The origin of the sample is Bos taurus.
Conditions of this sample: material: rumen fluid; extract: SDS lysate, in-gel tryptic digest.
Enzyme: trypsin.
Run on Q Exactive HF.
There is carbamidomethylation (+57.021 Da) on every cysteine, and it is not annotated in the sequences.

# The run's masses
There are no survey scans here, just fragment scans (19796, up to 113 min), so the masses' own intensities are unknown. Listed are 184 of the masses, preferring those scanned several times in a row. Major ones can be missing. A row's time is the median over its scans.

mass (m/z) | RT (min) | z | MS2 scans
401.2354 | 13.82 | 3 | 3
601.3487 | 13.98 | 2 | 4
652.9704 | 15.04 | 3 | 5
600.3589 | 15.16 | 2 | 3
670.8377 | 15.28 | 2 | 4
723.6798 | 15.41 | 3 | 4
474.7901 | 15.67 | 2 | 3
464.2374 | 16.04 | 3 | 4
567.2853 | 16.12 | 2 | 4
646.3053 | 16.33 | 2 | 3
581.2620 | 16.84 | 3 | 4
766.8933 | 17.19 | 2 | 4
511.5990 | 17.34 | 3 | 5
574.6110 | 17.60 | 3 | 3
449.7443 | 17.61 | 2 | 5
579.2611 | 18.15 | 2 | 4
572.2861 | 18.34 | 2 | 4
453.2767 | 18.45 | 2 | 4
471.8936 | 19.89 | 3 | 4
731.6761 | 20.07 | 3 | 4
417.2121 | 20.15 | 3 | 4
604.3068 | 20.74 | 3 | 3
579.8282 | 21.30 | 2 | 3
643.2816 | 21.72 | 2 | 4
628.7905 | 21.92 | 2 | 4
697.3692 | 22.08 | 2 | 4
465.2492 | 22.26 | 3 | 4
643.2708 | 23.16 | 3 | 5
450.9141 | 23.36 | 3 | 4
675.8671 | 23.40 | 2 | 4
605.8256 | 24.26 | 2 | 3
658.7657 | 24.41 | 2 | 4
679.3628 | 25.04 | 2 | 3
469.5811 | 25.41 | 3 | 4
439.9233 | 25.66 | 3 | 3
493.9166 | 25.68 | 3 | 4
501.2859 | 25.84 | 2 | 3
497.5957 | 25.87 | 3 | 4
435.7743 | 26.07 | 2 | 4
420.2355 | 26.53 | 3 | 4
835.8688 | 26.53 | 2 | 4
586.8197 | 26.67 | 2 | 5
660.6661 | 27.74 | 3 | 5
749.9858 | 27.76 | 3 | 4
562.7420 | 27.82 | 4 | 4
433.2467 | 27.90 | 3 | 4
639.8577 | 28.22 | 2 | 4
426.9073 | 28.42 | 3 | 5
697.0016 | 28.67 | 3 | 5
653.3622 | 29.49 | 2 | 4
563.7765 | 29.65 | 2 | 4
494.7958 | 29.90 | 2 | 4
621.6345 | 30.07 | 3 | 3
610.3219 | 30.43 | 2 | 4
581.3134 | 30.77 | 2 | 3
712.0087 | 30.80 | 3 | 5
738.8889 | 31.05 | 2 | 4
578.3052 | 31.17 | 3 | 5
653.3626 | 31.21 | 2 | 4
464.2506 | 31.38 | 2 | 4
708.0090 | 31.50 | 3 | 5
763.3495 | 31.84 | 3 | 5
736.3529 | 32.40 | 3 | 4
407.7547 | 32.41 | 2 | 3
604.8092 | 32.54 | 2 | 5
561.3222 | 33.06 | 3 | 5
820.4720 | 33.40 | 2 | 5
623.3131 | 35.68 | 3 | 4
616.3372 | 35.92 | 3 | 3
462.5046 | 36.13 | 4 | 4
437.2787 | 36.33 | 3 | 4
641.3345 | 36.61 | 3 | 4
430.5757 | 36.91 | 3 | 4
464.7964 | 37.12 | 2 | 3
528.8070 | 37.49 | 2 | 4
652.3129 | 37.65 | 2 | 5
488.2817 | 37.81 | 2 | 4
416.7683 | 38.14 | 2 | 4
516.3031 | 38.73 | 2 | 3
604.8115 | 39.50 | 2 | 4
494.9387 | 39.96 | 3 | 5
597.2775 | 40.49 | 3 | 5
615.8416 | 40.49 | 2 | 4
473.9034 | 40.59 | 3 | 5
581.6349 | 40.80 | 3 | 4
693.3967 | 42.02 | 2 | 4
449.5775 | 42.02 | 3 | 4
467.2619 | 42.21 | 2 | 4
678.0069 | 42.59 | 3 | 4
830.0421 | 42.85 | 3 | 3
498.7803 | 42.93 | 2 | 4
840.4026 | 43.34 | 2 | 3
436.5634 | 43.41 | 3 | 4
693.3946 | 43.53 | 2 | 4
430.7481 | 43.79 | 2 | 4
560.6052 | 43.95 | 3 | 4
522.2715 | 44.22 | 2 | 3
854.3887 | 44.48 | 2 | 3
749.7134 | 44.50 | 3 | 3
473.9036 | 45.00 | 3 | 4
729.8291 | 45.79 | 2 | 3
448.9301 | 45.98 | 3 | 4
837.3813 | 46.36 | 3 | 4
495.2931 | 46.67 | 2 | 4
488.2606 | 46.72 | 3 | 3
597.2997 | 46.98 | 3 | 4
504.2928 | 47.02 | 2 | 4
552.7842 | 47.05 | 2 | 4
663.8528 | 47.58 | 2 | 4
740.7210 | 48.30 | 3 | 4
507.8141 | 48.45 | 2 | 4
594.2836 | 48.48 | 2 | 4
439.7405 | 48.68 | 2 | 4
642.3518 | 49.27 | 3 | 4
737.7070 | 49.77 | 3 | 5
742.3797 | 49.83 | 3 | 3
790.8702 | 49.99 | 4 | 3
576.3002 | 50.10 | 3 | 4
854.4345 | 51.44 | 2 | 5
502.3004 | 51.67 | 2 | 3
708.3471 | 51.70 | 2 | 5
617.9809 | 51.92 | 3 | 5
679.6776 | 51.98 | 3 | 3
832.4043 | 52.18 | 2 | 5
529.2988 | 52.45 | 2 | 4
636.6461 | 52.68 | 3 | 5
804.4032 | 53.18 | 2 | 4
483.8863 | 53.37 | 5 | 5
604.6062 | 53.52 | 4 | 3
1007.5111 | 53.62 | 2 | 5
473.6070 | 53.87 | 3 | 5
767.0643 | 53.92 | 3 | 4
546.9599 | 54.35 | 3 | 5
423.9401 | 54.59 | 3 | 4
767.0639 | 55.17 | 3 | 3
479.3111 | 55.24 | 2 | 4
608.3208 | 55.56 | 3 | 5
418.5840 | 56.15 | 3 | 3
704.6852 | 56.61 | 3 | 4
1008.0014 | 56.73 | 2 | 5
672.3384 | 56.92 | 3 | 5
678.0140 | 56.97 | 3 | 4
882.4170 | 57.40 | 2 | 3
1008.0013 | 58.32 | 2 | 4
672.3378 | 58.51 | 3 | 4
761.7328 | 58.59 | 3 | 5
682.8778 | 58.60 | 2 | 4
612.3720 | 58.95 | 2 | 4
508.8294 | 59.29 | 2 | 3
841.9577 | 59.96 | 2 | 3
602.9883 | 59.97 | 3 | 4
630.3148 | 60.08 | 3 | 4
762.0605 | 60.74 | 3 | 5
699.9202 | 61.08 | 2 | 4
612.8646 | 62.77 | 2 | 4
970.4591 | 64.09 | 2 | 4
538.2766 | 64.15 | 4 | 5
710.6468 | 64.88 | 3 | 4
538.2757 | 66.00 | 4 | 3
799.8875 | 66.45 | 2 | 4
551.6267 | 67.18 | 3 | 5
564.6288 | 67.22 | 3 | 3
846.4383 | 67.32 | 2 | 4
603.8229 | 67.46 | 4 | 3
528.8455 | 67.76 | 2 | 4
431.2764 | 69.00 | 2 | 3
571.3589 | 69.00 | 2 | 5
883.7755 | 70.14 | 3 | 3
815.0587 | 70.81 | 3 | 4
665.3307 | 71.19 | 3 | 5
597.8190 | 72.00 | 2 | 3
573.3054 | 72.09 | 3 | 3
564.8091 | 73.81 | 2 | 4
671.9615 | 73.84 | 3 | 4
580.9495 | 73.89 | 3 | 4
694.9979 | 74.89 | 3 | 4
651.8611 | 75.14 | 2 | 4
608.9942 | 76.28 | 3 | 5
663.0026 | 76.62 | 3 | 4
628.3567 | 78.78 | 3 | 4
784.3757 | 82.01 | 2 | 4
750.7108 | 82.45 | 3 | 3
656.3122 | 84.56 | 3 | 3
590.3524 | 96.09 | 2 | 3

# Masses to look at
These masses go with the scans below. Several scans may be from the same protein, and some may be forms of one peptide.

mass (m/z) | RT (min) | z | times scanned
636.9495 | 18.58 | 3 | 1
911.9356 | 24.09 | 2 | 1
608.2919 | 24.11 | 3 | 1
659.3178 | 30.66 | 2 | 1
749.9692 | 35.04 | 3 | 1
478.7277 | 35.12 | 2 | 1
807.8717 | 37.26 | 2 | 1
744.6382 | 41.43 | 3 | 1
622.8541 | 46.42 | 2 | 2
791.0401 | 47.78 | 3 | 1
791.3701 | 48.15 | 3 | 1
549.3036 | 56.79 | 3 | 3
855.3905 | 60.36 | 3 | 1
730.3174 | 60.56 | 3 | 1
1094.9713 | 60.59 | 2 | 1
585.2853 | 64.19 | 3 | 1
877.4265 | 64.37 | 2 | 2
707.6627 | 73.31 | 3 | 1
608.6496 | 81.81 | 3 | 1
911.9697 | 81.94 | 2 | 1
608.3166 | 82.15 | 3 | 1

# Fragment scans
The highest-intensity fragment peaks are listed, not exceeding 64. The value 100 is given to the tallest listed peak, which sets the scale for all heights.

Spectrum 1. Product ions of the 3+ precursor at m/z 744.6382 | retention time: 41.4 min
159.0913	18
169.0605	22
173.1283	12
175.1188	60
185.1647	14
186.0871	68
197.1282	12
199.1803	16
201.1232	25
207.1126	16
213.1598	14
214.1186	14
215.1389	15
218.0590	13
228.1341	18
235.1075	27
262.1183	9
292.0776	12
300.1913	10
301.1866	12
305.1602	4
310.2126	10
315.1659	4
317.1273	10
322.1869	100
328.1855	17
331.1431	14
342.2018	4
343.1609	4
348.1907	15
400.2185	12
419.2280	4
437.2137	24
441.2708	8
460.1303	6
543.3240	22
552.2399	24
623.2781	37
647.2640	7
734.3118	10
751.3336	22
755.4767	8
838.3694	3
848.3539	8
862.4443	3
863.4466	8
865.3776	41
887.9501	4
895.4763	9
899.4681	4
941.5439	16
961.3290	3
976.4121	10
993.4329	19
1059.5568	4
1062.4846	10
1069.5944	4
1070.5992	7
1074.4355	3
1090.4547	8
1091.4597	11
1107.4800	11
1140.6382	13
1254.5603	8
Peak identities: 175.1188 -> y(1), 322.1869 -> y(2), 437.2137 -> y(3), 552.2399 -> y(4), 623.2781 -> y(5), 751.3336 -> y(6), 865.3776 -> y(7), 993.4329 -> y(8), 1107.4800 -> y(9), 186.0871 -> b(2), 317.1273 -> b(3), 647.2640 -> b(6), 305.1602 -> y(2)-NH3, 734.3118 -> y(6)-NH3, 848.3539 -> y(7)-NH3, 976.4121 -> y(8)-NH3, 1090.4547 -> y(9)-NH3, 169.0605 -> b(2)-NH3, 460.1303 -> b(4)-NH3, 961.3290 -> b(9)-NH3, 218.0590 -> int CG, 262.1183 -> int NF, 292.0776 -> int MC, 331.1431 -> int CGL
Possible sequences: {"GQMCGLCGNFNQNQADDFR": "99%"}
From: Mucin-5B (MUC5B, F2FB42)
Likely interfering peptide: AYIAQGEVIPVATR, 2+, precursor 744.41. Ions: 235.1075 -> b(2), 348.1907 -> b(3), 419.2280 -> b(4), 543.3240 -> y(5), 755.4767 -> y(7), 941.5439 -> y(9), 1069.5944 -> y(10), 1140.6382 -> y(11)

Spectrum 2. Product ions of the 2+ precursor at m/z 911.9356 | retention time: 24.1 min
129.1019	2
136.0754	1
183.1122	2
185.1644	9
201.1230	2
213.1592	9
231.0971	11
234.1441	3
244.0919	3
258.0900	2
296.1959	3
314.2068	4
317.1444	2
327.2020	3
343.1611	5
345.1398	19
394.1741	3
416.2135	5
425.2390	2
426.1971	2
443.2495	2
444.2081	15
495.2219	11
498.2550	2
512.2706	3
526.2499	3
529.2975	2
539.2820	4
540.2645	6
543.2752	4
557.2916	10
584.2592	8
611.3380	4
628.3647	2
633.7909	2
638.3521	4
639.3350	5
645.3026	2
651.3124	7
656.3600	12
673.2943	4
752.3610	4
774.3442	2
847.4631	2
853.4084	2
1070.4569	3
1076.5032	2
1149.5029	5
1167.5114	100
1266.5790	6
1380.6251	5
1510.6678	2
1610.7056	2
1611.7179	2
Peak identities: 234.1441 -> y(2), 394.1741 -> y(3), 495.2219 -> y(4), 651.3124 -> y(6), 752.3610 -> y(7), 853.4084 -> y(8), 1070.4569 -> y(10), 1167.5114 -> y(11), 584.2592 -> y(11)(2+), 1266.5790 -> y(12), 633.7909 -> y(12)(2+), 1380.6251 -> y(13), 1610.7056 -> y(15), 213.1592 -> b(2), 314.2068 -> b(3), 443.2495 -> b(4), 557.2916 -> b(5), 656.3600 -> b(6), 129.1019 -> y(1)-H2O, 1149.5029 -> y(11)-H2O, 296.1959 -> b(3)-H2O, 425.2390 -> b(4)-H2O, 539.2820 -> b(5)-H2O, 540.2645 -> b(5)-NH3, 638.3521 -> b(6)-H2O, 639.3350 -> b(6)-NH3, 185.1644 -> a(2), 529.2975 -> a(5), 628.3647 -> a(6), 183.1122 -> int VT-H2O, 201.1230 -> int VT, 231.0971 -> int TE, 244.0919 -> int EN, 258.0900 -> int PC, 317.1444 -> int GTTG, 343.1611 -> int ENV, 345.1398 -> int TEN, 444.2081 -> int VTEN, 1611.7179 -> y(15) iso1
Possible sequences: {"IVTENVPCGTTGVTCSK": "99%"}
From: Mucin-5B (MUC5B, F2FB42)

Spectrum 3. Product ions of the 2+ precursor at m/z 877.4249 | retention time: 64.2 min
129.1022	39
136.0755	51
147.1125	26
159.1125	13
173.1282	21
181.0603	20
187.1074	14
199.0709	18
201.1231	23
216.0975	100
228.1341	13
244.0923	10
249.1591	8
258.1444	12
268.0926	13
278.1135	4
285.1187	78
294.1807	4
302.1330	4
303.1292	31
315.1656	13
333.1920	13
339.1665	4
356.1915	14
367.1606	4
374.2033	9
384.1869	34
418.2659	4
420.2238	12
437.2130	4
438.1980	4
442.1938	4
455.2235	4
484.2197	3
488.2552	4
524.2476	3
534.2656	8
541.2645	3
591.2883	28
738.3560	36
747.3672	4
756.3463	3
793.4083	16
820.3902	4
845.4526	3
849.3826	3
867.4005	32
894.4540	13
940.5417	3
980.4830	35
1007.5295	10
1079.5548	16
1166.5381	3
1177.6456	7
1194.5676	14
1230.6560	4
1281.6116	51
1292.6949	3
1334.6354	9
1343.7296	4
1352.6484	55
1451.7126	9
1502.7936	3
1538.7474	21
Peak identities: 147.1125 -> y(1), 333.1920 -> y(2), 420.2238 -> y(3), 534.2656 -> y(4), 591.2883 -> y(5), 738.3560 -> y(6), 867.4005 -> y(7), 980.4830 -> y(8), 1079.5548 -> y(9), 1194.5676 -> y(10), 1281.6116 -> y(11), 1352.6484 -> y(12), 1451.7126 -> y(13), 1538.7474 -> y(14), 216.0975 -> b(2), 303.1292 -> b(3), 129.1022 -> y(1)-H2O, 849.3826 -> y(7)-H2O, 199.0709 -> b(2)-NH3, 285.1187 -> b(3)-H2O, 384.1869 -> b(4)-H2O, 455.2235 -> b(5)-H2O, 756.3463 -> b(8)-H2O, 159.1125 -> int SV-CO, 187.1074 -> int SV, 258.1444 -> int SVA, 302.1330 -> int SDV, 315.1656 -> int QSV
Possible sequences: {"SQSVASDVLEFGNSWK": "99%"}
From: Mucin-5B (MUC5B, F2FB42)

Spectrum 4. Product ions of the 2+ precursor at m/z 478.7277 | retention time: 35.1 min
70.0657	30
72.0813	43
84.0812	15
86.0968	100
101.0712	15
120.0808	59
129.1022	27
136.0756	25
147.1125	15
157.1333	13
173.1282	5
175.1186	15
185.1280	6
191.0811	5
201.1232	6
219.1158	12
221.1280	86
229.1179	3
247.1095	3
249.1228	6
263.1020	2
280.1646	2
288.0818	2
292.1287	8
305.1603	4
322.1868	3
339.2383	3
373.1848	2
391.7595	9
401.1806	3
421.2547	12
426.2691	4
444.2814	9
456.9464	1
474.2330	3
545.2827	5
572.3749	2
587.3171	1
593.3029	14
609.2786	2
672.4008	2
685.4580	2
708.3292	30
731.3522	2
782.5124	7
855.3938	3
Peak identities: 175.1186 -> y(1), 322.1868 -> y(2), 421.2547 -> y(3), 593.3029 -> y(5), 708.3292 -> y(6), 855.3938 -> y(7), 249.1228 -> b(2), 305.1603 -> y(2)-NH3, 221.1280 -> a(2), 263.1020 -> int FD, 288.0818 -> int DGD, 72.0813 -> immonium V, 120.0808 -> immonium F
Possible sequences: {"TFDGDVFR": "99%"}
From: Mucin-5B (MUC5B, F2FB42)
Likely interfering peptide: M(ox)VSGFIPLKPTVK, 3+, precursor 478.28. Ions: 147.1125 -> y(1), 247.1095 -> b(2), 444.2814 -> y(4), 572.3749 -> y(5), 685.4580 -> y(6), 782.5124 -> y(7)

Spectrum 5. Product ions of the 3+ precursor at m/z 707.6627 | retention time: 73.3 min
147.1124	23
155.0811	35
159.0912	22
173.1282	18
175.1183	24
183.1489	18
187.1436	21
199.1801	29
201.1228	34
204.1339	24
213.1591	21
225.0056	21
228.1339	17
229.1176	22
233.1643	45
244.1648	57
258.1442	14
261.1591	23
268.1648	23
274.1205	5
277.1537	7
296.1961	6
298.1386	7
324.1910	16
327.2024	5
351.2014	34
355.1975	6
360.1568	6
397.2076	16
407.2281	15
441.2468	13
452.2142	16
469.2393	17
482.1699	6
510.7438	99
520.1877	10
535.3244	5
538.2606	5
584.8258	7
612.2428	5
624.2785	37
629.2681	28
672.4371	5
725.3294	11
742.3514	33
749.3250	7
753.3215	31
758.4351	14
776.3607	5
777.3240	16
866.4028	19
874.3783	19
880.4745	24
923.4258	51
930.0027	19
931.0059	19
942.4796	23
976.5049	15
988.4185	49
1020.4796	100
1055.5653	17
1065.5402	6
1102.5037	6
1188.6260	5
Peak identities: 147.1124 -> y(1), 244.1648 -> y(2), 407.2281 -> y(3), 624.2785 -> y(5), 753.3215 -> y(6), 866.4028 -> y(7), 923.4258 -> y(8), 1020.4796 -> y(9), 510.7438 -> y(9)(2+), 469.2393 -> b(5), 629.2681 -> b(6), 742.3514 -> b(7), 988.4185 -> b(9), 452.2142 -> b(5)-NH3, 612.2428 -> b(6)-NH3, 725.3294 -> b(7)-NH3, 441.2468 -> a(5), 155.0811 -> int PG, 201.1228 -> int DL-CO, 229.1176 -> int DL, 258.1442 -> int SGL, 268.1648 -> int LPG, 274.1205 -> int LC, 355.1975 -> int PSGL, 360.1568 -> int LMD, 397.2076 -> int PGLE, 520.1877 -> int CLMD
Possible sequences: {"NPSGLCLMDLPGLEGCYPK": "99%"}
From: Mucin-5B (MUC5B, F2FB42)

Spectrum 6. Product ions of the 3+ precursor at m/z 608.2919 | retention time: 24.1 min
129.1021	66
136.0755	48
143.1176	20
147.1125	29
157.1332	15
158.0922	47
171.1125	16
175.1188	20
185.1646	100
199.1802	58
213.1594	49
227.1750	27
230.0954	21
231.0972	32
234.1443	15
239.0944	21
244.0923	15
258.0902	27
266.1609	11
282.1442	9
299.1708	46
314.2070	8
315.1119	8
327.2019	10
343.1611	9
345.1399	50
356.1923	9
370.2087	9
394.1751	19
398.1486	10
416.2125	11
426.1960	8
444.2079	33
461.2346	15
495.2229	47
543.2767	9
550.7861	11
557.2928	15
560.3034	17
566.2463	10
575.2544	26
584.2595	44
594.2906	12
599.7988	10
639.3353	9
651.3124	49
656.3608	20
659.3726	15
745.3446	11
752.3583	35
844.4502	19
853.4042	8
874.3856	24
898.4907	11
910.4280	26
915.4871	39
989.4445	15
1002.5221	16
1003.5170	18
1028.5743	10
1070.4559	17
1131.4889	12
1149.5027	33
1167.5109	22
Same neutral mass as scan 2, at another charge and at about the same time. Recurring here: that scan's y(3), y(4), y(6), y(7), y(8), y(10), y(11) and y(11)(2+).
Peak identities: 147.1125 -> y(1), 234.1443 -> y(2), 394.1751 -> y(3), 495.2229 -> y(4), 594.2906 -> y(5), 651.3124 -> y(6), 752.3583 -> y(7), 853.4042 -> y(8), 910.4280 -> y(9), 1070.4559 -> y(10), 1167.5109 -> y(11), 584.2595 -> y(11)(2+), 213.1594 -> b(2), 314.2070 -> b(3), 557.2928 -> b(5), 656.3608 -> b(6), 129.1021 -> y(1)-H2O, 1149.5027 -> y(11)-H2O, 575.2544 -> y(11)-H2O(2+), 639.3353 -> b(6)-NH3, 185.1646 -> a(2), 315.1119 -> int PCG, 343.1611 -> int ENV, 345.1399 -> int TEN, 444.2079 -> int VTEN
Possible sequences: {"IVTENVPCGTTGVTCSK": "99%"}
From: Mucin-5B (MUC5B, F2FB42)

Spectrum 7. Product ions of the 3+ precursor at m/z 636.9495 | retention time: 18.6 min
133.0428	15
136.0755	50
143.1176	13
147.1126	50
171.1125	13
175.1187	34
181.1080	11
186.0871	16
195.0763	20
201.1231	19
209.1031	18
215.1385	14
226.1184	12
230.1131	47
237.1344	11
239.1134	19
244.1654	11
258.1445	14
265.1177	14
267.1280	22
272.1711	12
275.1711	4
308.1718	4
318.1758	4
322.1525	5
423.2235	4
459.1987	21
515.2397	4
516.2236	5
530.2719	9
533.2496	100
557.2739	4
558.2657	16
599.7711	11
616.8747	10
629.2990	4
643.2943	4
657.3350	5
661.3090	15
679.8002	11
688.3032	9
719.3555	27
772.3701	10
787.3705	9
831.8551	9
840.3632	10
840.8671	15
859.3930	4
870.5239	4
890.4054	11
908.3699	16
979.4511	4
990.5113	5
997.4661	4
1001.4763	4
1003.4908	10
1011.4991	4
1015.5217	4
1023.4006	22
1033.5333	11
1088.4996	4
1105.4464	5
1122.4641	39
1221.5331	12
Peak identities: 175.1187 -> y(1), 533.2496 -> y(4), 267.1280 -> y(4)(2+), 661.3090 -> y(5), 908.3699 -> y(7), 1023.4006 -> y(8), 1122.4641 -> y(9), 1221.5331 -> y(10), 679.8002 -> y(11)(2+), 840.3632 -> y(14)(2+), 230.1131 -> b(2), 688.3032 -> b(6), 787.3705 -> b(7), 1001.4763 -> b(9), 1088.4996 -> b(10), 515.2397 -> y(4)-H2O, 516.2236 -> y(4)-NH3, 643.2943 -> y(5)-H2O, 322.1525 -> y(5)-H2O(2+), 1105.4464 -> y(9)-NH3, 831.8551 -> y(14)-NH3(2+), 181.1080 -> int AH-CO, 209.1031 -> int AH, 226.1184 -> int QP, 237.1344 -> int HV, 308.1718 -> int AHV, 459.1987 -> int SYAH, 133.0428 -> immonium C(cam), 136.0755 -> immonium Y, 840.8671 -> y(14)(2+) iso1
Possible sequences: {"TQSYAHVVDSCQPTCR": "99%"}
From: Mucin-5B (MUC5B, F2FB42)

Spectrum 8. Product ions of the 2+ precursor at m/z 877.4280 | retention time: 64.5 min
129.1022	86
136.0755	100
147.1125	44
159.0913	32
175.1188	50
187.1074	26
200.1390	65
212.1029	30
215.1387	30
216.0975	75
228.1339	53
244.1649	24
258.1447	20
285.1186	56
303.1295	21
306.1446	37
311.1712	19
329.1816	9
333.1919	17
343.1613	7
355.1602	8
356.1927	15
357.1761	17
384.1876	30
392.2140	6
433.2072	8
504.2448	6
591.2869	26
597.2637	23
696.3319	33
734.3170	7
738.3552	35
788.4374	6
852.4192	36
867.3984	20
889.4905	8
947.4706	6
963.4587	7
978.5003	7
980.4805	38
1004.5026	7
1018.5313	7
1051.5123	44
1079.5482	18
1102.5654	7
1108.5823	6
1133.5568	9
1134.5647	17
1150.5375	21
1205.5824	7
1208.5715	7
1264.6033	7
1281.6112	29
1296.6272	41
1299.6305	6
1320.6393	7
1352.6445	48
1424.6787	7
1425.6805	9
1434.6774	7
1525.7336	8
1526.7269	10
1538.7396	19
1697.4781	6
Same precursor as scan 3 and at about the same time. Shared peaks include that scan's y(5), y(6), y(7), y(8), y(9), y(11), y(12) and y(14).
Peak identities: 147.1125 -> y(1), 333.1919 -> y(2), 591.2869 -> y(5), 738.3552 -> y(6), 867.3984 -> y(7), 980.4805 -> y(8), 1079.5482 -> y(9), 1281.6112 -> y(11), 1352.6445 -> y(12), 1538.7396 -> y(14), 216.0975 -> b(2), 303.1295 -> b(3), 129.1022 -> y(1)-H2O, 963.4587 -> y(8)-NH3, 1434.6774 -> y(13)-NH3, 285.1186 -> b(3)-H2O, 384.1876 -> b(4)-H2O, 258.1447 -> int SVA, 159.0913 -> immonium W
Possible sequences: {"SQSVASDVLEFGNSWK": "99%"}
From: Mucin-5B (MUC5B, F2FB42)

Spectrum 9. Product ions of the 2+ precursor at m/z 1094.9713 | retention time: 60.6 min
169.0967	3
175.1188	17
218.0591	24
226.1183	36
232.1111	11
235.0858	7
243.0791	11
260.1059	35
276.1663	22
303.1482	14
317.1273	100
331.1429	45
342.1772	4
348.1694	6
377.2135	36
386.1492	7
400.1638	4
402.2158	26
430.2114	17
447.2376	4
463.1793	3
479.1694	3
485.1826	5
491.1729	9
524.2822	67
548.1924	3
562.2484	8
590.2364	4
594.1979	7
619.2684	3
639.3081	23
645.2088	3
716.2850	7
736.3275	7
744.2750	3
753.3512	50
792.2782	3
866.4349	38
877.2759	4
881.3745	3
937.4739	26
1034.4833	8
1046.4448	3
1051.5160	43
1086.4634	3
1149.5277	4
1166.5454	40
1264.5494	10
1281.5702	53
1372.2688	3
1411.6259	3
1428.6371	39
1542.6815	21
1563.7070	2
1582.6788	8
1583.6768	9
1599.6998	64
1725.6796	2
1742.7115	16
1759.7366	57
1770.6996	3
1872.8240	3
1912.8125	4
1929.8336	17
Peak identities: 175.1188 -> y(1), 276.1663 -> y(2), 377.2135 -> y(3), 524.2822 -> y(4), 639.3081 -> y(5), 753.3512 -> y(6), 866.4349 -> y(7), 937.4739 -> y(8), 1051.5160 -> y(9), 1166.5454 -> y(10), 1281.5702 -> y(11), 1428.6371 -> y(12), 1542.6815 -> y(13), 1599.6998 -> y(14), 1759.7366 -> y(15), 1872.8240 -> y(16), 1929.8336 -> y(17), 260.1059 -> b(2), 317.1273 -> b(3), 430.2114 -> b(4), 590.2364 -> b(5), 736.3275 -> y(6)-NH3, 1034.4833 -> y(9)-NH3, 1264.5494 -> y(11)-NH3, 1582.6788 -> y(14)-NH3, 1742.7115 -> y(15)-NH3, 1912.8125 -> y(17)-NH3, 744.2750 -> b(7)-NH3, 232.1111 -> a(2), 402.2158 -> a(4), 562.2484 -> a(5), 1086.4634 -> p-NH3(2+), 218.0591 -> int CG, 331.1429 -> int CGL, 479.1694 -> int CGNF, 491.1729 -> int CGLC, 1583.6768 -> y(14)-NH3 iso1
Possible sequences: {"VCGLCGNFDDNALNDFTTR": "99%"}
From: Mucin-5B (MUC5B, F2FB42)

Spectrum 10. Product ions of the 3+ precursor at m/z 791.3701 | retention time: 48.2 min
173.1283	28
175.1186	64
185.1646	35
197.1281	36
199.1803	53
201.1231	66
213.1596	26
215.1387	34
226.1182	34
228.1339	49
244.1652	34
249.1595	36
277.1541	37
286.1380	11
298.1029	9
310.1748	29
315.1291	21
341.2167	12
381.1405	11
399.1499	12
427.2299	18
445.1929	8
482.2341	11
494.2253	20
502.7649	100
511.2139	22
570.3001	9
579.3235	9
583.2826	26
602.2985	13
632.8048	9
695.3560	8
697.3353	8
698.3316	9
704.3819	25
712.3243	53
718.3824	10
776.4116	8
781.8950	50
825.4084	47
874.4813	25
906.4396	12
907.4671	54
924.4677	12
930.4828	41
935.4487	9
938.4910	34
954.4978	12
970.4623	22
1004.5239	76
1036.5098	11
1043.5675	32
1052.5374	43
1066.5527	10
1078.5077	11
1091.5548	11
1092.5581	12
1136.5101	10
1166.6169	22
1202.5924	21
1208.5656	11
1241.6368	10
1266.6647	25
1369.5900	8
Peak identities: 310.1748 -> y(2), 697.3353 -> y(5), 907.4671 -> y(7), 1004.5239 -> y(8), 502.7649 -> y(8)(2+), 1091.5548 -> y(9), 1202.5924 -> y(10)-NH3, 226.1182 -> b(2)-H2O, 695.3560 -> int PPLCLN, 1092.5581 -> y(9) iso1
Possible sequences: {"DKGLTCFN(deam)SEQSPPLCLNYK": "55%", "DKGLTCFNSEQSPPLCLNYK selected as M+1": "20%", "DKGLTCFNSEQ(deam)SPPLCLNYK": "15%"}
A deamidated peptide is hard to tell from a heavier isotope of the unmodified one.
From: Mucin-5B (MUC5B, F2FB42)

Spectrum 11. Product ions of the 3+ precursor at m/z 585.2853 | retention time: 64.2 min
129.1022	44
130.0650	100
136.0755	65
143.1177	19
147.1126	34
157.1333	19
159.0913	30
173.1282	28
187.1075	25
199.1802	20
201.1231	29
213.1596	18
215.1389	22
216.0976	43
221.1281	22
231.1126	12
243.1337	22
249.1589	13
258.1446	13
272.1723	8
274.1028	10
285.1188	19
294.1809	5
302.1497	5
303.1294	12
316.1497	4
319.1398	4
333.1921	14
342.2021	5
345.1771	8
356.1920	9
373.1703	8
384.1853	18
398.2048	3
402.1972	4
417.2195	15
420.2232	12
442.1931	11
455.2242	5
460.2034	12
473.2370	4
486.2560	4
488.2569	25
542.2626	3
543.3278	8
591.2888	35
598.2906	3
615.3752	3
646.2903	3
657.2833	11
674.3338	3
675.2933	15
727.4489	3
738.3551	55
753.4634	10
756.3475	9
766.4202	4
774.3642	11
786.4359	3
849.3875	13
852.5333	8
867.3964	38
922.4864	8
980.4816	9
The same neutral mass as scan 3, at another charge and at about the same time. Recurring here: scan 3's b(3), y(1), y(2), y(3), y(5), y(6), y(7) and y(8).
Peak identities: 147.1126 -> y(1), 333.1921 -> y(2), 420.2232 -> y(3), 591.2888 -> y(5), 738.3551 -> y(6), 867.3964 -> y(7), 980.4816 -> y(8), 216.0976 -> b(2), 303.1294 -> b(3), 402.1972 -> b(4), 473.2370 -> b(5), 675.2933 -> b(7), 774.3642 -> b(8), 129.1022 -> y(1)-H2O, 849.3875 -> y(7)-H2O, 285.1188 -> b(3)-H2O, 384.1853 -> b(4)-H2O, 455.2242 -> b(5)-H2O, 657.2833 -> b(7)-H2O, 756.3475 -> b(8)-H2O, 258.1446 -> int SVA, 274.1028 -> int ASD, 319.1398 -> int FGN, 342.2021 -> int VLE, 345.1771 -> int SVAS, 373.1703 -> int VASD, 159.0913 -> immonium W
Possible sequences: {"SQSVASDVLEFGNSWK": "99%"}
From: Mucin-5B (MUC5B, F2FB42)

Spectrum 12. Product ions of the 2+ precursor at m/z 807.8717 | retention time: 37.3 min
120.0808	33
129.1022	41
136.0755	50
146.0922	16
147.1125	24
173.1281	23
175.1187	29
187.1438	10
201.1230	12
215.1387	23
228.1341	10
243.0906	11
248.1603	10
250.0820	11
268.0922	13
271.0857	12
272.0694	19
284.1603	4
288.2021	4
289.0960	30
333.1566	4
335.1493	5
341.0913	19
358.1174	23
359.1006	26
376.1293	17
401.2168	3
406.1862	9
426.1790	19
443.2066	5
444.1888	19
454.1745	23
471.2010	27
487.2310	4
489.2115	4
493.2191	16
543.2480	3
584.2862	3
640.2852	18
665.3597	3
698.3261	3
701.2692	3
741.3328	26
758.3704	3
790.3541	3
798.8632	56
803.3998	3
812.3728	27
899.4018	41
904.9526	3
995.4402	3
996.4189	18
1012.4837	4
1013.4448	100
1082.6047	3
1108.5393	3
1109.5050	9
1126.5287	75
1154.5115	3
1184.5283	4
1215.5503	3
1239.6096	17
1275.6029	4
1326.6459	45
Peak identities: 175.1187 -> y(1), 335.1493 -> y(2), 406.1862 -> y(3), 493.2191 -> y(4), 640.2852 -> y(5), 741.3328 -> y(6), 812.3728 -> y(7), 899.4018 -> y(8), 1013.4448 -> y(9), 1126.5287 -> y(10), 1239.6096 -> y(11), 1326.6459 -> y(12), 289.0960 -> b(2), 376.1293 -> b(3), 489.2115 -> b(4), 995.4402 -> y(9)-H2O, 996.4189 -> y(9)-NH3, 1109.5050 -> y(10)-NH3, 271.0857 -> b(2)-H2O, 272.0694 -> b(2)-NH3, 358.1174 -> b(3)-H2O, 359.1006 -> b(3)-NH3, 471.2010 -> b(4)-H2O, 584.2862 -> b(5)-H2O, 698.3261 -> b(6)-H2O, 798.8632 -> p-H2O(2+), 173.1281 -> int SI-CO, 201.1230 -> int SI, 228.1341 -> int IN, 120.0808 -> immonium F
Possible sequences: {"QCSIINSATFSACR": "99%"}
From: Mucin-5B (MUC5B, F2FB42)

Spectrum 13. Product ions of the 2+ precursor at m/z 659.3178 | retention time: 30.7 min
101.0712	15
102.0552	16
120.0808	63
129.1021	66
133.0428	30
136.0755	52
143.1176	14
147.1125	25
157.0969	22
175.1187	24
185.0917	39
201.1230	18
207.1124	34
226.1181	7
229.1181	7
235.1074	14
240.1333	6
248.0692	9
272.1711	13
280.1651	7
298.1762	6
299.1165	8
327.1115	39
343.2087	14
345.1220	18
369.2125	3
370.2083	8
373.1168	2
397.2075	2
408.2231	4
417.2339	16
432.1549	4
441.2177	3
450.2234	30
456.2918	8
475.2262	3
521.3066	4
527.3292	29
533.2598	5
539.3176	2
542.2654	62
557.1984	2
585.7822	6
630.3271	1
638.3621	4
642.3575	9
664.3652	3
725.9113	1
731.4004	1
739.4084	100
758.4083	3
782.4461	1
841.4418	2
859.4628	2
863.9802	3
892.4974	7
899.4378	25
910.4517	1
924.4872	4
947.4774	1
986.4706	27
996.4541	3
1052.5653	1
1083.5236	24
Peak identities: 175.1187 -> y(1), 272.1711 -> y(2), 343.2087 -> y(3), 456.2918 -> y(4), 527.3292 -> y(5), 642.3575 -> y(6), 739.4084 -> y(7), 370.2083 -> y(7)(2+), 899.4378 -> y(8), 450.2234 -> y(8)(2+), 986.4706 -> y(9), 1083.5236 -> y(10), 542.2654 -> y(10)(2+), 585.7822 -> y(11)(2+), 235.1074 -> b(2), 441.2177 -> y(8)-H2O(2+), 533.2598 -> y(10)-H2O(2+), 207.1124 -> a(2), 157.0969 -> int SP-CO, 185.0917 -> int SP, 248.0692 -> int SC, 327.1115 -> int PSC-H2O, 345.1220 -> int PSC, 373.1168 -> int CPD, 397.2075 -> int PDAL, 432.1549 -> int SPSC, 557.1984 -> int PSCPD, 120.0808 -> immonium F, 133.0428 -> immonium C(cam)
Possible sequences: {"FSPSCPDALAPR": "99%"}
From: Mucin-5B (MUC5B, F2FB42)

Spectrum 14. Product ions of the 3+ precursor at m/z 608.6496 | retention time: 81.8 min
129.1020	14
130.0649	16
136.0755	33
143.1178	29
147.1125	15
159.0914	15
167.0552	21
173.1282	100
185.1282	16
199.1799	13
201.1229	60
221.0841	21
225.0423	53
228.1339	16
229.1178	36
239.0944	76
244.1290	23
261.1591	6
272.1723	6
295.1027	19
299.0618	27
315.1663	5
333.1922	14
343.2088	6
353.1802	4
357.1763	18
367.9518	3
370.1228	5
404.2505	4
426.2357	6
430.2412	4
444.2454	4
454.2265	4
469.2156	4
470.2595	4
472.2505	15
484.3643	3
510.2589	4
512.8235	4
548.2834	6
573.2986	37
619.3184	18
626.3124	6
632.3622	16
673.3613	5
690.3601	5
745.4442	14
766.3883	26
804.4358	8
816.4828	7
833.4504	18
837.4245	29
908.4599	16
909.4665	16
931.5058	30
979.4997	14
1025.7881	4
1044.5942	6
Peak identities: 147.1125 -> y(1), 333.1922 -> y(2), 548.2834 -> y(4), 619.3184 -> y(5), 766.3883 -> y(6), 837.4245 -> y(7), 908.4599 -> y(8), 979.4997 -> y(9), 201.1229 -> b(2), 444.2454 -> b(5), 129.1020 -> y(1)-H2O, 426.2357 -> b(5)-H2O, 173.1282 -> a(2), 244.1290 -> int VSG, 315.1663 -> int ATAA, 159.0914 -> immonium W, 909.4665 -> y(8) iso1
Possible sequences: {"TVSGVVEATAAAFANTWK selected as M+1": "99%"}
From: Mucin-5B (MUC5B, F2FB42)

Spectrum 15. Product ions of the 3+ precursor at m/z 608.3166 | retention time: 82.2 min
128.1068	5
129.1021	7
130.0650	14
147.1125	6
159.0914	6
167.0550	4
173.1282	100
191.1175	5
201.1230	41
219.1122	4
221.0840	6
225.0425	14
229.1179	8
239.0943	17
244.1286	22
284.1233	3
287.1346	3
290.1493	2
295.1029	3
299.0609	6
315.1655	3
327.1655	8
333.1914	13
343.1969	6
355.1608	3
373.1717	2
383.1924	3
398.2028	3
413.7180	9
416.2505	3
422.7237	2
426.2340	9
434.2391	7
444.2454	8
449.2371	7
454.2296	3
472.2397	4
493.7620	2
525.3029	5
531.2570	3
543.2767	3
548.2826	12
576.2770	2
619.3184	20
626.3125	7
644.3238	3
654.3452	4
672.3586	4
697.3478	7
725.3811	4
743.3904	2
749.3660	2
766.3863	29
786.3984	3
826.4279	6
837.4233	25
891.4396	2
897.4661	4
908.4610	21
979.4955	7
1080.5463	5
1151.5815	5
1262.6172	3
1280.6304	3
Peak identities: 147.1125 -> y(1), 333.1914 -> y(2), 434.2391 -> y(3), 548.2826 -> y(4), 619.3184 -> y(5), 766.3863 -> y(6), 837.4233 -> y(7), 908.4610 -> y(8), 979.4955 -> y(9), 1080.5463 -> y(10), 1151.5815 -> y(11), 1280.6304 -> y(12), 201.1230 -> b(2), 444.2454 -> b(5), 672.3586 -> b(7), 743.3904 -> b(8), 129.1021 -> y(1)-H2O, 531.2570 -> y(4)-NH3, 749.3660 -> y(6)-NH3, 891.4396 -> y(8)-NH3, 1262.6172 -> y(12)-H2O, 327.1655 -> b(4)-H2O, 426.2340 -> b(5)-H2O, 525.3029 -> b(6)-H2O, 654.3452 -> b(7)-H2O, 725.3811 -> b(8)-H2O, 826.4279 -> b(9)-H2O, 897.4661 -> b(10)-H2O, 173.1282 -> a(2), 416.2505 -> a(5), 191.1175 -> int AF-CO, 219.1122 -> int AF, 229.1179 -> int VE, 244.1286 -> int VSG, 287.1346 -> int ANT, 290.1493 -> int AAF, 315.1655 -> int ATAA, 343.1969 -> int VSGV, 373.1717 -> int EATA, 159.0914 -> immonium W
Possible sequences: {"TVSGVVEATAAAFANTWK": "99%"}
From: Mucin-5B (MUC5B, F2FB42)

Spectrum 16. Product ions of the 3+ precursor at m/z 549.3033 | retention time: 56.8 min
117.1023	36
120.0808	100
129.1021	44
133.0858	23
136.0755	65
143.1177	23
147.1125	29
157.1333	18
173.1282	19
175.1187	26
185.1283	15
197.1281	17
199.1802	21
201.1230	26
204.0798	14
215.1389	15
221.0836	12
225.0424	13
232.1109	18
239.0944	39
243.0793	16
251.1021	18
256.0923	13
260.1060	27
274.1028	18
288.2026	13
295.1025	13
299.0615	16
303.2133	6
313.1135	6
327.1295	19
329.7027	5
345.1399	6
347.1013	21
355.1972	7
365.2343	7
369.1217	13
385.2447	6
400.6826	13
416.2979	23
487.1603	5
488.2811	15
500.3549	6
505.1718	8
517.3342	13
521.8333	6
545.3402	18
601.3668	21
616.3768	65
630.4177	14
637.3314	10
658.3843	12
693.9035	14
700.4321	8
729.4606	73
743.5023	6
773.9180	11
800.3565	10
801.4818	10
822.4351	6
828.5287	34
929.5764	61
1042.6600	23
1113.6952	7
Peak identities: 147.1125 -> y(1), 303.2133 -> y(2), 416.2979 -> y(3), 545.3402 -> y(4), 616.3768 -> y(5), 729.4606 -> y(6), 365.2343 -> y(6)(2+), 828.5287 -> y(7), 929.5764 -> y(8), 1042.6600 -> y(9), 521.8333 -> y(9)(2+), 1113.6952 -> y(10), 658.3843 -> y(12)(2+), 693.9035 -> y(13)(2+), 773.9180 -> y(14)(2+), 260.1060 -> b(2), 129.1021 -> y(1)-H2O, 800.3565 -> b(8)-H2O, 232.1109 -> a(2), 256.0923 -> int ADS-H2O, 274.1028 -> int ADS, 345.1399 -> int ADSA, 347.1013 -> int CAD, 385.2447 -> int ALTV
Possible sequences: {"VCADSALTVLAELRK": "99%"}
From: Mucin-5B (MUC5B, F2FB42)

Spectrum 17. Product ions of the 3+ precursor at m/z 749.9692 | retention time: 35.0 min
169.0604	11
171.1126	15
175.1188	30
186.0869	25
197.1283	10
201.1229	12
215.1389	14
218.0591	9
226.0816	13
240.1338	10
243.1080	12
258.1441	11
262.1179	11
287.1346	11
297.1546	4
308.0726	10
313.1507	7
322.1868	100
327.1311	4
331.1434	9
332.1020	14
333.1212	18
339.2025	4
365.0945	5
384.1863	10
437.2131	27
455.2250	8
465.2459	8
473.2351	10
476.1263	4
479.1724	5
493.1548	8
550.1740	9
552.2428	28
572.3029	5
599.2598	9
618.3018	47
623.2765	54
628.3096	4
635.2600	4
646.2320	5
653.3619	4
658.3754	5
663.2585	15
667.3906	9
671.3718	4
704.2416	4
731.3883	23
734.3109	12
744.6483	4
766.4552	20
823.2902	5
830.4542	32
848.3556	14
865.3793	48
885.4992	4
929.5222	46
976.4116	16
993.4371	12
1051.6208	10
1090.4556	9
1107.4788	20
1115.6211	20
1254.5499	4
Relative to scan 1, the neutral mass is about 15.99 Da heavier. The peaks in common include that scan's y(1), y(2), y(3), y(4), y(5), y(7), y(8) and y(9). Shifted by that mass: scan 1's b(3) to 333.1212, b(6) to 663.2585.
Peak identities: 175.1188 -> y(1), 322.1868 -> y(2), 437.2131 -> y(3), 552.2428 -> y(4), 623.2765 -> y(5), 865.3793 -> y(7), 993.4371 -> y(8), 1107.4788 -> y(9), 1254.5499 -> y(10), 186.0869 -> b(2), 333.1212 -> b(3), 493.1548 -> b(4), 550.1740 -> b(5), 663.2585 -> b(6), 823.2902 -> b(7), 734.3109 -> y(6)-NH3, 848.3556 -> y(7)-NH3, 976.4116 -> y(8)-NH3, 1090.4556 -> y(9)-NH3, 169.0604 -> b(2)-NH3, 476.1263 -> b(4)-NH3, 599.2598 -> b(6)-CH4SO, 646.2320 -> b(6)-NH3, 635.2600 -> a(6), 171.1126 -> int GL, 218.0591 -> int CG, 243.1080 -> int NQ, 262.1179 -> int NF, 308.0726 -> int M(ox)C, 331.1434 -> int CGL, 332.1020 -> int CGN, 365.0945 -> int M(ox)CG, 479.1724 -> int CGNF
Possible sequences: {"GQM(ox)CGLCGNFNQNQADDFR": "99%"}
From: Mucin-5B (MUC5B, F2FB42)

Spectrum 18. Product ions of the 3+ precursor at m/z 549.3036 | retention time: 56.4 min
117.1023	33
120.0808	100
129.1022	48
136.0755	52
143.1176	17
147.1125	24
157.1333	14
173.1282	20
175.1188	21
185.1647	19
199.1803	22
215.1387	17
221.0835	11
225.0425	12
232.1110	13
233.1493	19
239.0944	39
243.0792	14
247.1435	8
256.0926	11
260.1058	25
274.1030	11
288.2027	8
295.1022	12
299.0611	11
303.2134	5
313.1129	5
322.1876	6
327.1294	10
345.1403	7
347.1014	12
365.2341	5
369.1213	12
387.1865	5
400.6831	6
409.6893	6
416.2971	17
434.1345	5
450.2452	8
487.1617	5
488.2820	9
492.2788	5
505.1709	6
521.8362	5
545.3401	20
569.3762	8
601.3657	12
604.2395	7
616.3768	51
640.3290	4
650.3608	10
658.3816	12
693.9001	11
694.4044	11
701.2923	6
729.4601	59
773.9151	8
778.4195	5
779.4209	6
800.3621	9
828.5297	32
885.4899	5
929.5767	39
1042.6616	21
The same precursor as scan 16 and at about the same time. Recurring here: scan 16's y(6)(2+), y(7), y(8), y(9), y(9)(2+), y(12)(2+), y(13)(2+) and y(14)(2+).
Peak identities: 147.1125 -> y(1), 303.2134 -> y(2), 416.2971 -> y(3), 545.3401 -> y(4), 616.3768 -> y(5), 729.4601 -> y(6), 365.2341 -> y(6)(2+), 828.5297 -> y(7), 929.5767 -> y(8), 1042.6616 -> y(9), 521.8362 -> y(9)(2+), 658.3816 -> y(12)(2+), 693.9001 -> y(13)(2+), 773.9151 -> y(14)(2+), 260.1058 -> b(2), 604.2395 -> b(6), 129.1022 -> y(1)-H2O, 800.3621 -> b(8)-H2O, 232.1110 -> a(2), 256.0926 -> int ADS-H2O, 274.1030 -> int ADS, 345.1403 -> int ADSA, 347.1014 -> int CAD, 387.1865 -> int DSAL, 434.1345 -> int CADS, 694.4044 -> y(13)(2+) iso1
Possible sequences: {"VCADSALTVLAELRK": "99%"}
From: Mucin-5B (MUC5B, F2FB42)

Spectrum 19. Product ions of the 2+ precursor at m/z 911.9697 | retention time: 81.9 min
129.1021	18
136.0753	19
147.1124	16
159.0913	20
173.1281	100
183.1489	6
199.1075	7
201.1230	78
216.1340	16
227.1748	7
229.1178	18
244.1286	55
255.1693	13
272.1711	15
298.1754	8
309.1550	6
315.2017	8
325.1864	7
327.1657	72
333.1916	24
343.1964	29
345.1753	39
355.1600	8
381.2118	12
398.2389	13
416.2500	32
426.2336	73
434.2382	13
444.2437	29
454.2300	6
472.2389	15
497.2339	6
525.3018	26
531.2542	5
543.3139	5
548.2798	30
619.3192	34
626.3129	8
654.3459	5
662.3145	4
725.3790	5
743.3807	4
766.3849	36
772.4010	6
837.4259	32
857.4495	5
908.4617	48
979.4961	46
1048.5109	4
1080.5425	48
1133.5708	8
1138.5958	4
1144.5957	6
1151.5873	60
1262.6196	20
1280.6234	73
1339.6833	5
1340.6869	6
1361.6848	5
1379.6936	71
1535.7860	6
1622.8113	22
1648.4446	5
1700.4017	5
Same neutral mass as scan 15, in a different charge state and at about the same time. Recurring here: that scan's y(5), y(6), y(7), y(8), y(9), y(10), y(11) and y(12).
Peak identities: 147.1124 -> y(1), 333.1916 -> y(2), 434.2382 -> y(3), 548.2798 -> y(4), 619.3192 -> y(5), 766.3849 -> y(6), 837.4259 -> y(7), 908.4617 -> y(8), 979.4961 -> y(9), 1080.5425 -> y(10), 1151.5873 -> y(11), 1280.6234 -> y(12), 1379.6936 -> y(13), 1535.7860 -> y(15), 1622.8113 -> y(16), 201.1230 -> b(2), 345.1753 -> b(4), 444.2437 -> b(5), 543.3139 -> b(6), 129.1021 -> y(1)-H2O, 531.2542 -> y(4)-NH3, 1133.5708 -> y(11)-H2O, 1262.6196 -> y(12)-H2O, 1361.6848 -> y(13)-H2O, 327.1657 -> b(4)-H2O, 426.2336 -> b(5)-H2O, 525.3018 -> b(6)-H2O, 654.3459 -> b(7)-H2O, 725.3790 -> b(8)-H2O, 173.1281 -> a(2), 416.2500 -> a(5), 229.1178 -> int VE, 244.1286 -> int VSG, 343.1964 -> int VSGV, 159.0913 -> immonium W
Possible sequences: {"TVSGVVEATAAAFANTWK": "99%"}
From: Mucin-5B (MUC5B, F2FB42)

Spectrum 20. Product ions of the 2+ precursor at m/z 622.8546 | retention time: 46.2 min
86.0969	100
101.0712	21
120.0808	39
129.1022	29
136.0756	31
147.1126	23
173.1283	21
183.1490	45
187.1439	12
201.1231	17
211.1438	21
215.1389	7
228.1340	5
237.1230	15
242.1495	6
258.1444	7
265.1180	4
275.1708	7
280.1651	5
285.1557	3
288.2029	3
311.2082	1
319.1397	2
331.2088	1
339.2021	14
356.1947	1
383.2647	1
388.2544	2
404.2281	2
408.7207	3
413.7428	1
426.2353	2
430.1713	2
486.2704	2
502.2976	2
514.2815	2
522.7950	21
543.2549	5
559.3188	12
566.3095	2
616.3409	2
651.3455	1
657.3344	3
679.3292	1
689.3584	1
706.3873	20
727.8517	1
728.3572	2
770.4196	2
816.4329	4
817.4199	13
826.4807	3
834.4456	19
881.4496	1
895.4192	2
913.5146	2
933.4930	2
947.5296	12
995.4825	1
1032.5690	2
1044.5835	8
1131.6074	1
Peak identities: 147.1126 -> y(1), 275.1708 -> y(2), 388.2544 -> y(3), 502.2976 -> y(4), 559.3188 -> y(5), 280.1651 -> y(5)(2+), 706.3873 -> y(6), 834.4456 -> y(7), 947.5296 -> y(8), 1044.5835 -> y(9), 522.7950 -> y(9)(2+), 1131.6074 -> y(10), 566.3095 -> y(10)(2+), 201.1231 -> b(2), 129.1022 -> y(1)-H2O, 258.1444 -> y(2)-NH3, 689.3584 -> y(6)-NH3, 817.4199 -> y(7)-NH3, 514.2815 -> y(9)-NH3(2+), 173.1283 -> a(2), 183.1490 -> int PL-CO, 211.1438 -> int PL, 228.1340 -> int NL, 242.1495 -> int LQ, 285.1557 -> int GNL, 319.1397 -> int FGN, 339.2021 -> int PLQ, 356.1947 -> int NLQ, 426.2353 -> int SPLQ, 486.2704 -> int PLQF, 657.3344 -> int PLQFGN, 86.0969 -> immonium L/I, 101.0712 -> immonium Q, 120.0808 -> immonium F
Possible sequences: {"LSPLQFGNLQK": "99%"}
From: Mucin-5B (MUC5B, F2FB42)

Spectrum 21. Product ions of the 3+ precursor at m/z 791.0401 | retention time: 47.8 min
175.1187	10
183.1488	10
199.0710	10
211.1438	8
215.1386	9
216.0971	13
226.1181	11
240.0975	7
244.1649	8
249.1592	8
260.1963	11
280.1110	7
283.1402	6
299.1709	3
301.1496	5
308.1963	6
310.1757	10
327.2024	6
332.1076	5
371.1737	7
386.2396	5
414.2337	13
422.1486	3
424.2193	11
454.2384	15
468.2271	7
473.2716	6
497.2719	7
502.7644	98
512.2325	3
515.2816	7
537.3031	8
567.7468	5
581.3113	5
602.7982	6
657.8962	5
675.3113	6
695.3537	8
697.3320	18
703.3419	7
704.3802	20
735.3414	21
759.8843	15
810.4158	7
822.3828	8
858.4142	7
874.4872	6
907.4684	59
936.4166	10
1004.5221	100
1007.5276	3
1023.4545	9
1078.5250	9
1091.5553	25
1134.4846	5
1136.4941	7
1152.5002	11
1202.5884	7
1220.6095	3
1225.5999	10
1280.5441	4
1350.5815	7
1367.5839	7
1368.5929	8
Peak identities: 310.1757 -> y(2), 424.2193 -> y(3), 537.3031 -> y(4), 697.3320 -> y(5), 810.4158 -> y(6), 907.4684 -> y(7), 454.2384 -> y(7)(2+), 1004.5221 -> y(8), 502.7644 -> y(8)(2+), 1091.5553 -> y(9), 301.1496 -> b(3), 414.2337 -> b(4), 515.2816 -> b(5), 675.3113 -> b(6), 822.3828 -> b(7), 936.4166 -> b(8), 1023.4545 -> b(9), 512.2325 -> b(9)(2+), 1152.5002 -> b(10), 1280.5441 -> b(11), 1367.5839 -> b(12), 1202.5884 -> y(10)-NH3, 226.1181 -> b(2)-H2O, 283.1402 -> b(3)-H2O, 497.2719 -> b(5)-H2O, 1134.4846 -> b(10)-H2O, 567.7468 -> b(10)-H2O(2+), 386.2396 -> a(4), 183.1488 -> int PL-CO, 211.1438 -> int PL, 215.1386 -> int LT, 216.0971 -> int QS, 308.1963 -> int PPL, 371.1737 -> int PLC, 422.1486 -> int CFN, 468.2271 -> int PPLC, 581.3113 -> int PPLCL, 695.3537 -> int PPLCLN, 1368.5929 -> b(12) iso1
Possible sequences: {"DKGLTCFNSEQSPPLCLNYK": "99%"}
From: Mucin-5B (MUC5B, F2FB42)

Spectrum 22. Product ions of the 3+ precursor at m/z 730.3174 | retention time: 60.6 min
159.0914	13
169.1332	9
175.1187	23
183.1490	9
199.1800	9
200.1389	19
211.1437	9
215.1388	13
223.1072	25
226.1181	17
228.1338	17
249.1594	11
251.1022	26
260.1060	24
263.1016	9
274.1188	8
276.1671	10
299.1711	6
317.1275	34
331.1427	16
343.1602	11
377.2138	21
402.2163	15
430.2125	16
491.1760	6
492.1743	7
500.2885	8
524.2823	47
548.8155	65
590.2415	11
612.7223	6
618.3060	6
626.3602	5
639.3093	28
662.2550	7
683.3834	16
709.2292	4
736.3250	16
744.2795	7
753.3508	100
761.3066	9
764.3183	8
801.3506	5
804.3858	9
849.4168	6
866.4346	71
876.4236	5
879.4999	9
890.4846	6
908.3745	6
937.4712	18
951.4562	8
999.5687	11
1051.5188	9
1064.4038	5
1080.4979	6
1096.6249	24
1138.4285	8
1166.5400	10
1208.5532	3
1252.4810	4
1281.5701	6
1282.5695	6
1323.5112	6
Same neutral mass as scan 9, in a different charge state and at about the same time. Shared peaks include that scan's y(4), y(5), y(6), y(7), y(8), y(9), y(10) and y(11).
Peak identities: 175.1187 -> y(1), 276.1671 -> y(2), 377.2138 -> y(3), 524.2823 -> y(4), 639.3093 -> y(5), 753.3508 -> y(6), 866.4346 -> y(7), 937.4712 -> y(8), 1051.5188 -> y(9), 1166.5400 -> y(10), 1281.5701 -> y(11), 260.1060 -> b(2), 317.1275 -> b(3), 430.2125 -> b(4), 590.2415 -> b(5), 761.3066 -> b(7), 908.3745 -> b(8), 1138.4285 -> b(10), 1252.4810 -> b(11), 1323.5112 -> b(12), 736.3250 -> y(6)-NH3, 849.4168 -> y(7)-NH3, 744.2795 -> b(7)-NH3, 402.2163 -> a(4), 200.1389 -> int LN-CO, 228.1338 -> int LN, 263.1016 -> int FD, 299.1711 -> int NAL, 331.1427 -> int CGL, 343.1602 -> int LND, 491.1760 -> int CGLC, 492.1743 -> int NFDD, 1282.5695 -> y(11) iso1
Possible sequences: {"VCGLCGNFDDNALNDFTTR": "99%"}
From: Mucin-5B (MUC5B, F2FB42)
Likely interfering peptide: VREQLGPVTQEFWDNLEK, 3+, precursor 730.04. Ions: 618.3060 -> y(5), 626.3602 -> b(5), 683.3834 -> b(6), 804.3858 -> y(6), 879.4999 -> b(8), 951.4562 -> y(7), 1080.4979 -> y(8), 1208.5532 -> y(9)

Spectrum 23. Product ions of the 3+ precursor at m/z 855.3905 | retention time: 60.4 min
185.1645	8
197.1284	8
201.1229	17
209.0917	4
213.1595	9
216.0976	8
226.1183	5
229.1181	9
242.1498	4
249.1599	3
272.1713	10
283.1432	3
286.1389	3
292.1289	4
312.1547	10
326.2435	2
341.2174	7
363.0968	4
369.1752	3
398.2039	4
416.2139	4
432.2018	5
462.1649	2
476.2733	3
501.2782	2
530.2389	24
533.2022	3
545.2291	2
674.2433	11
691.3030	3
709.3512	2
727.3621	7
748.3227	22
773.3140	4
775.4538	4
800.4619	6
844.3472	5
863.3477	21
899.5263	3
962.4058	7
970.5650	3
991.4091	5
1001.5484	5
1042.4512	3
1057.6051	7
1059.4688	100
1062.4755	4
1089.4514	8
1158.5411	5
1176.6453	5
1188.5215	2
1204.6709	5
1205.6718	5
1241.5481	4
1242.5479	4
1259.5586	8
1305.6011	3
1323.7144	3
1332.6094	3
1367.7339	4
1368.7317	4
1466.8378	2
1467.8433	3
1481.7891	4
Peak identities: 272.1713 -> y(2), 432.2018 -> y(3), 691.3030 -> y(5), 748.3227 -> y(6), 863.3477 -> y(7), 1059.4688 -> y(9), 530.2389 -> y(9)(2+), 1158.5411 -> y(10), 1305.6011 -> y(11), 201.1229 -> b(2), 416.2139 -> b(4), 727.3621 -> b(7), 1089.4514 -> b(10), 1188.5215 -> b(11), 1259.5586 -> b(12), 1042.4512 -> y(9)-NH3, 398.2039 -> b(4)-H2O, 709.3512 -> b(7)-H2O, 1241.5481 -> b(12)-H2O, 197.1284 -> int VP, 216.0976 -> int SQ, 226.1183 -> int QP, 286.1389 -> int DVA, 312.1547 -> int PDV, 363.0968 -> int SCD, 369.1752 -> int PVDG, 462.1649 -> int DVSC, 674.2433 -> int PDVSCD, 1242.5479 -> b(12)-H2O iso1
Possible sequences: {"SLSQPDVSCDVAFVPVDGCVCPR": "99%"}
From: Mucin-5B (MUC5B, F2FB42)

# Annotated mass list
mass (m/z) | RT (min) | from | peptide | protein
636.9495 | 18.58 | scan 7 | TQSYAHVVDSCQPTCR | MUC5B
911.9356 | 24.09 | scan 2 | IVTENVPCGTTGVTCSK | MUC5B
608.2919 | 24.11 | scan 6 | IVTENVPCGTTGVTCSK | MUC5B
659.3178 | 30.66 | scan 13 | FSPSCPDALAPR | MUC5B
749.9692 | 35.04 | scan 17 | GQM(ox)CGLCGNFNQNQADDFR | MUC5B
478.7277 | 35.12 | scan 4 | TFDGDVFR | MUC5B
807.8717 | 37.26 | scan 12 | QCSIINSATFSACR | MUC5B
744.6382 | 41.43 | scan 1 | GQMCGLCGNFNQNQADDFR | MUC5B
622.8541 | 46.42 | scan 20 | LSPLQFGNLQK | MUC5B
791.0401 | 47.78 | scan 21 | DKGLTCFNSEQSPPLCLNYK | MUC5B
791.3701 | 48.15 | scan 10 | DKGLTCFN(deam)SEQSPPLCLNYK (uncertain) | MUC5B
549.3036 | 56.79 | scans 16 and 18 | VCADSALTVLAELRK | MUC5B
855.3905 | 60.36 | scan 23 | SLSQPDVSCDVAFVPVDGCVCPR | MUC5B
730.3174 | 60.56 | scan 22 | VCGLCGNFDDNALNDFTTR | MUC5B
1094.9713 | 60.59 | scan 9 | VCGLCGNFDDNALNDFTTR | MUC5B
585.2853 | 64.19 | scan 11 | SQSVASDVLEFGNSWK | MUC5B
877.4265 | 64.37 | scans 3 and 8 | SQSVASDVLEFGNSWK | MUC5B
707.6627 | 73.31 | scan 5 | NPSGLCLMDLPGLEGCYPK | MUC5B
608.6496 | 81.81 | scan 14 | TVSGVVEATAAAFANTWK selected as M+1 | MUC5B
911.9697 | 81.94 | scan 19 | TVSGVVEATAAAFANTWK | MUC5B
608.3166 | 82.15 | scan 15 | TVSGVVEATAAAFANTWK | MUC5B

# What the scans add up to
- Scans 1, 2, 3, 4, 5, 6, 7, 8, 9, 10, 11, 12, 13, 14, 15, 16, 17, 18, 19, 20, 21, 22 and 23: 14 peptides of Mucin-5B (MUC5B, F2FB42). These scans cover residues 79-86, 218-228, 277-291, 379-415, 521-559, 760-776, 846-892, 908-921, 1005-1023 and 1227-1246 of its 6724 residues.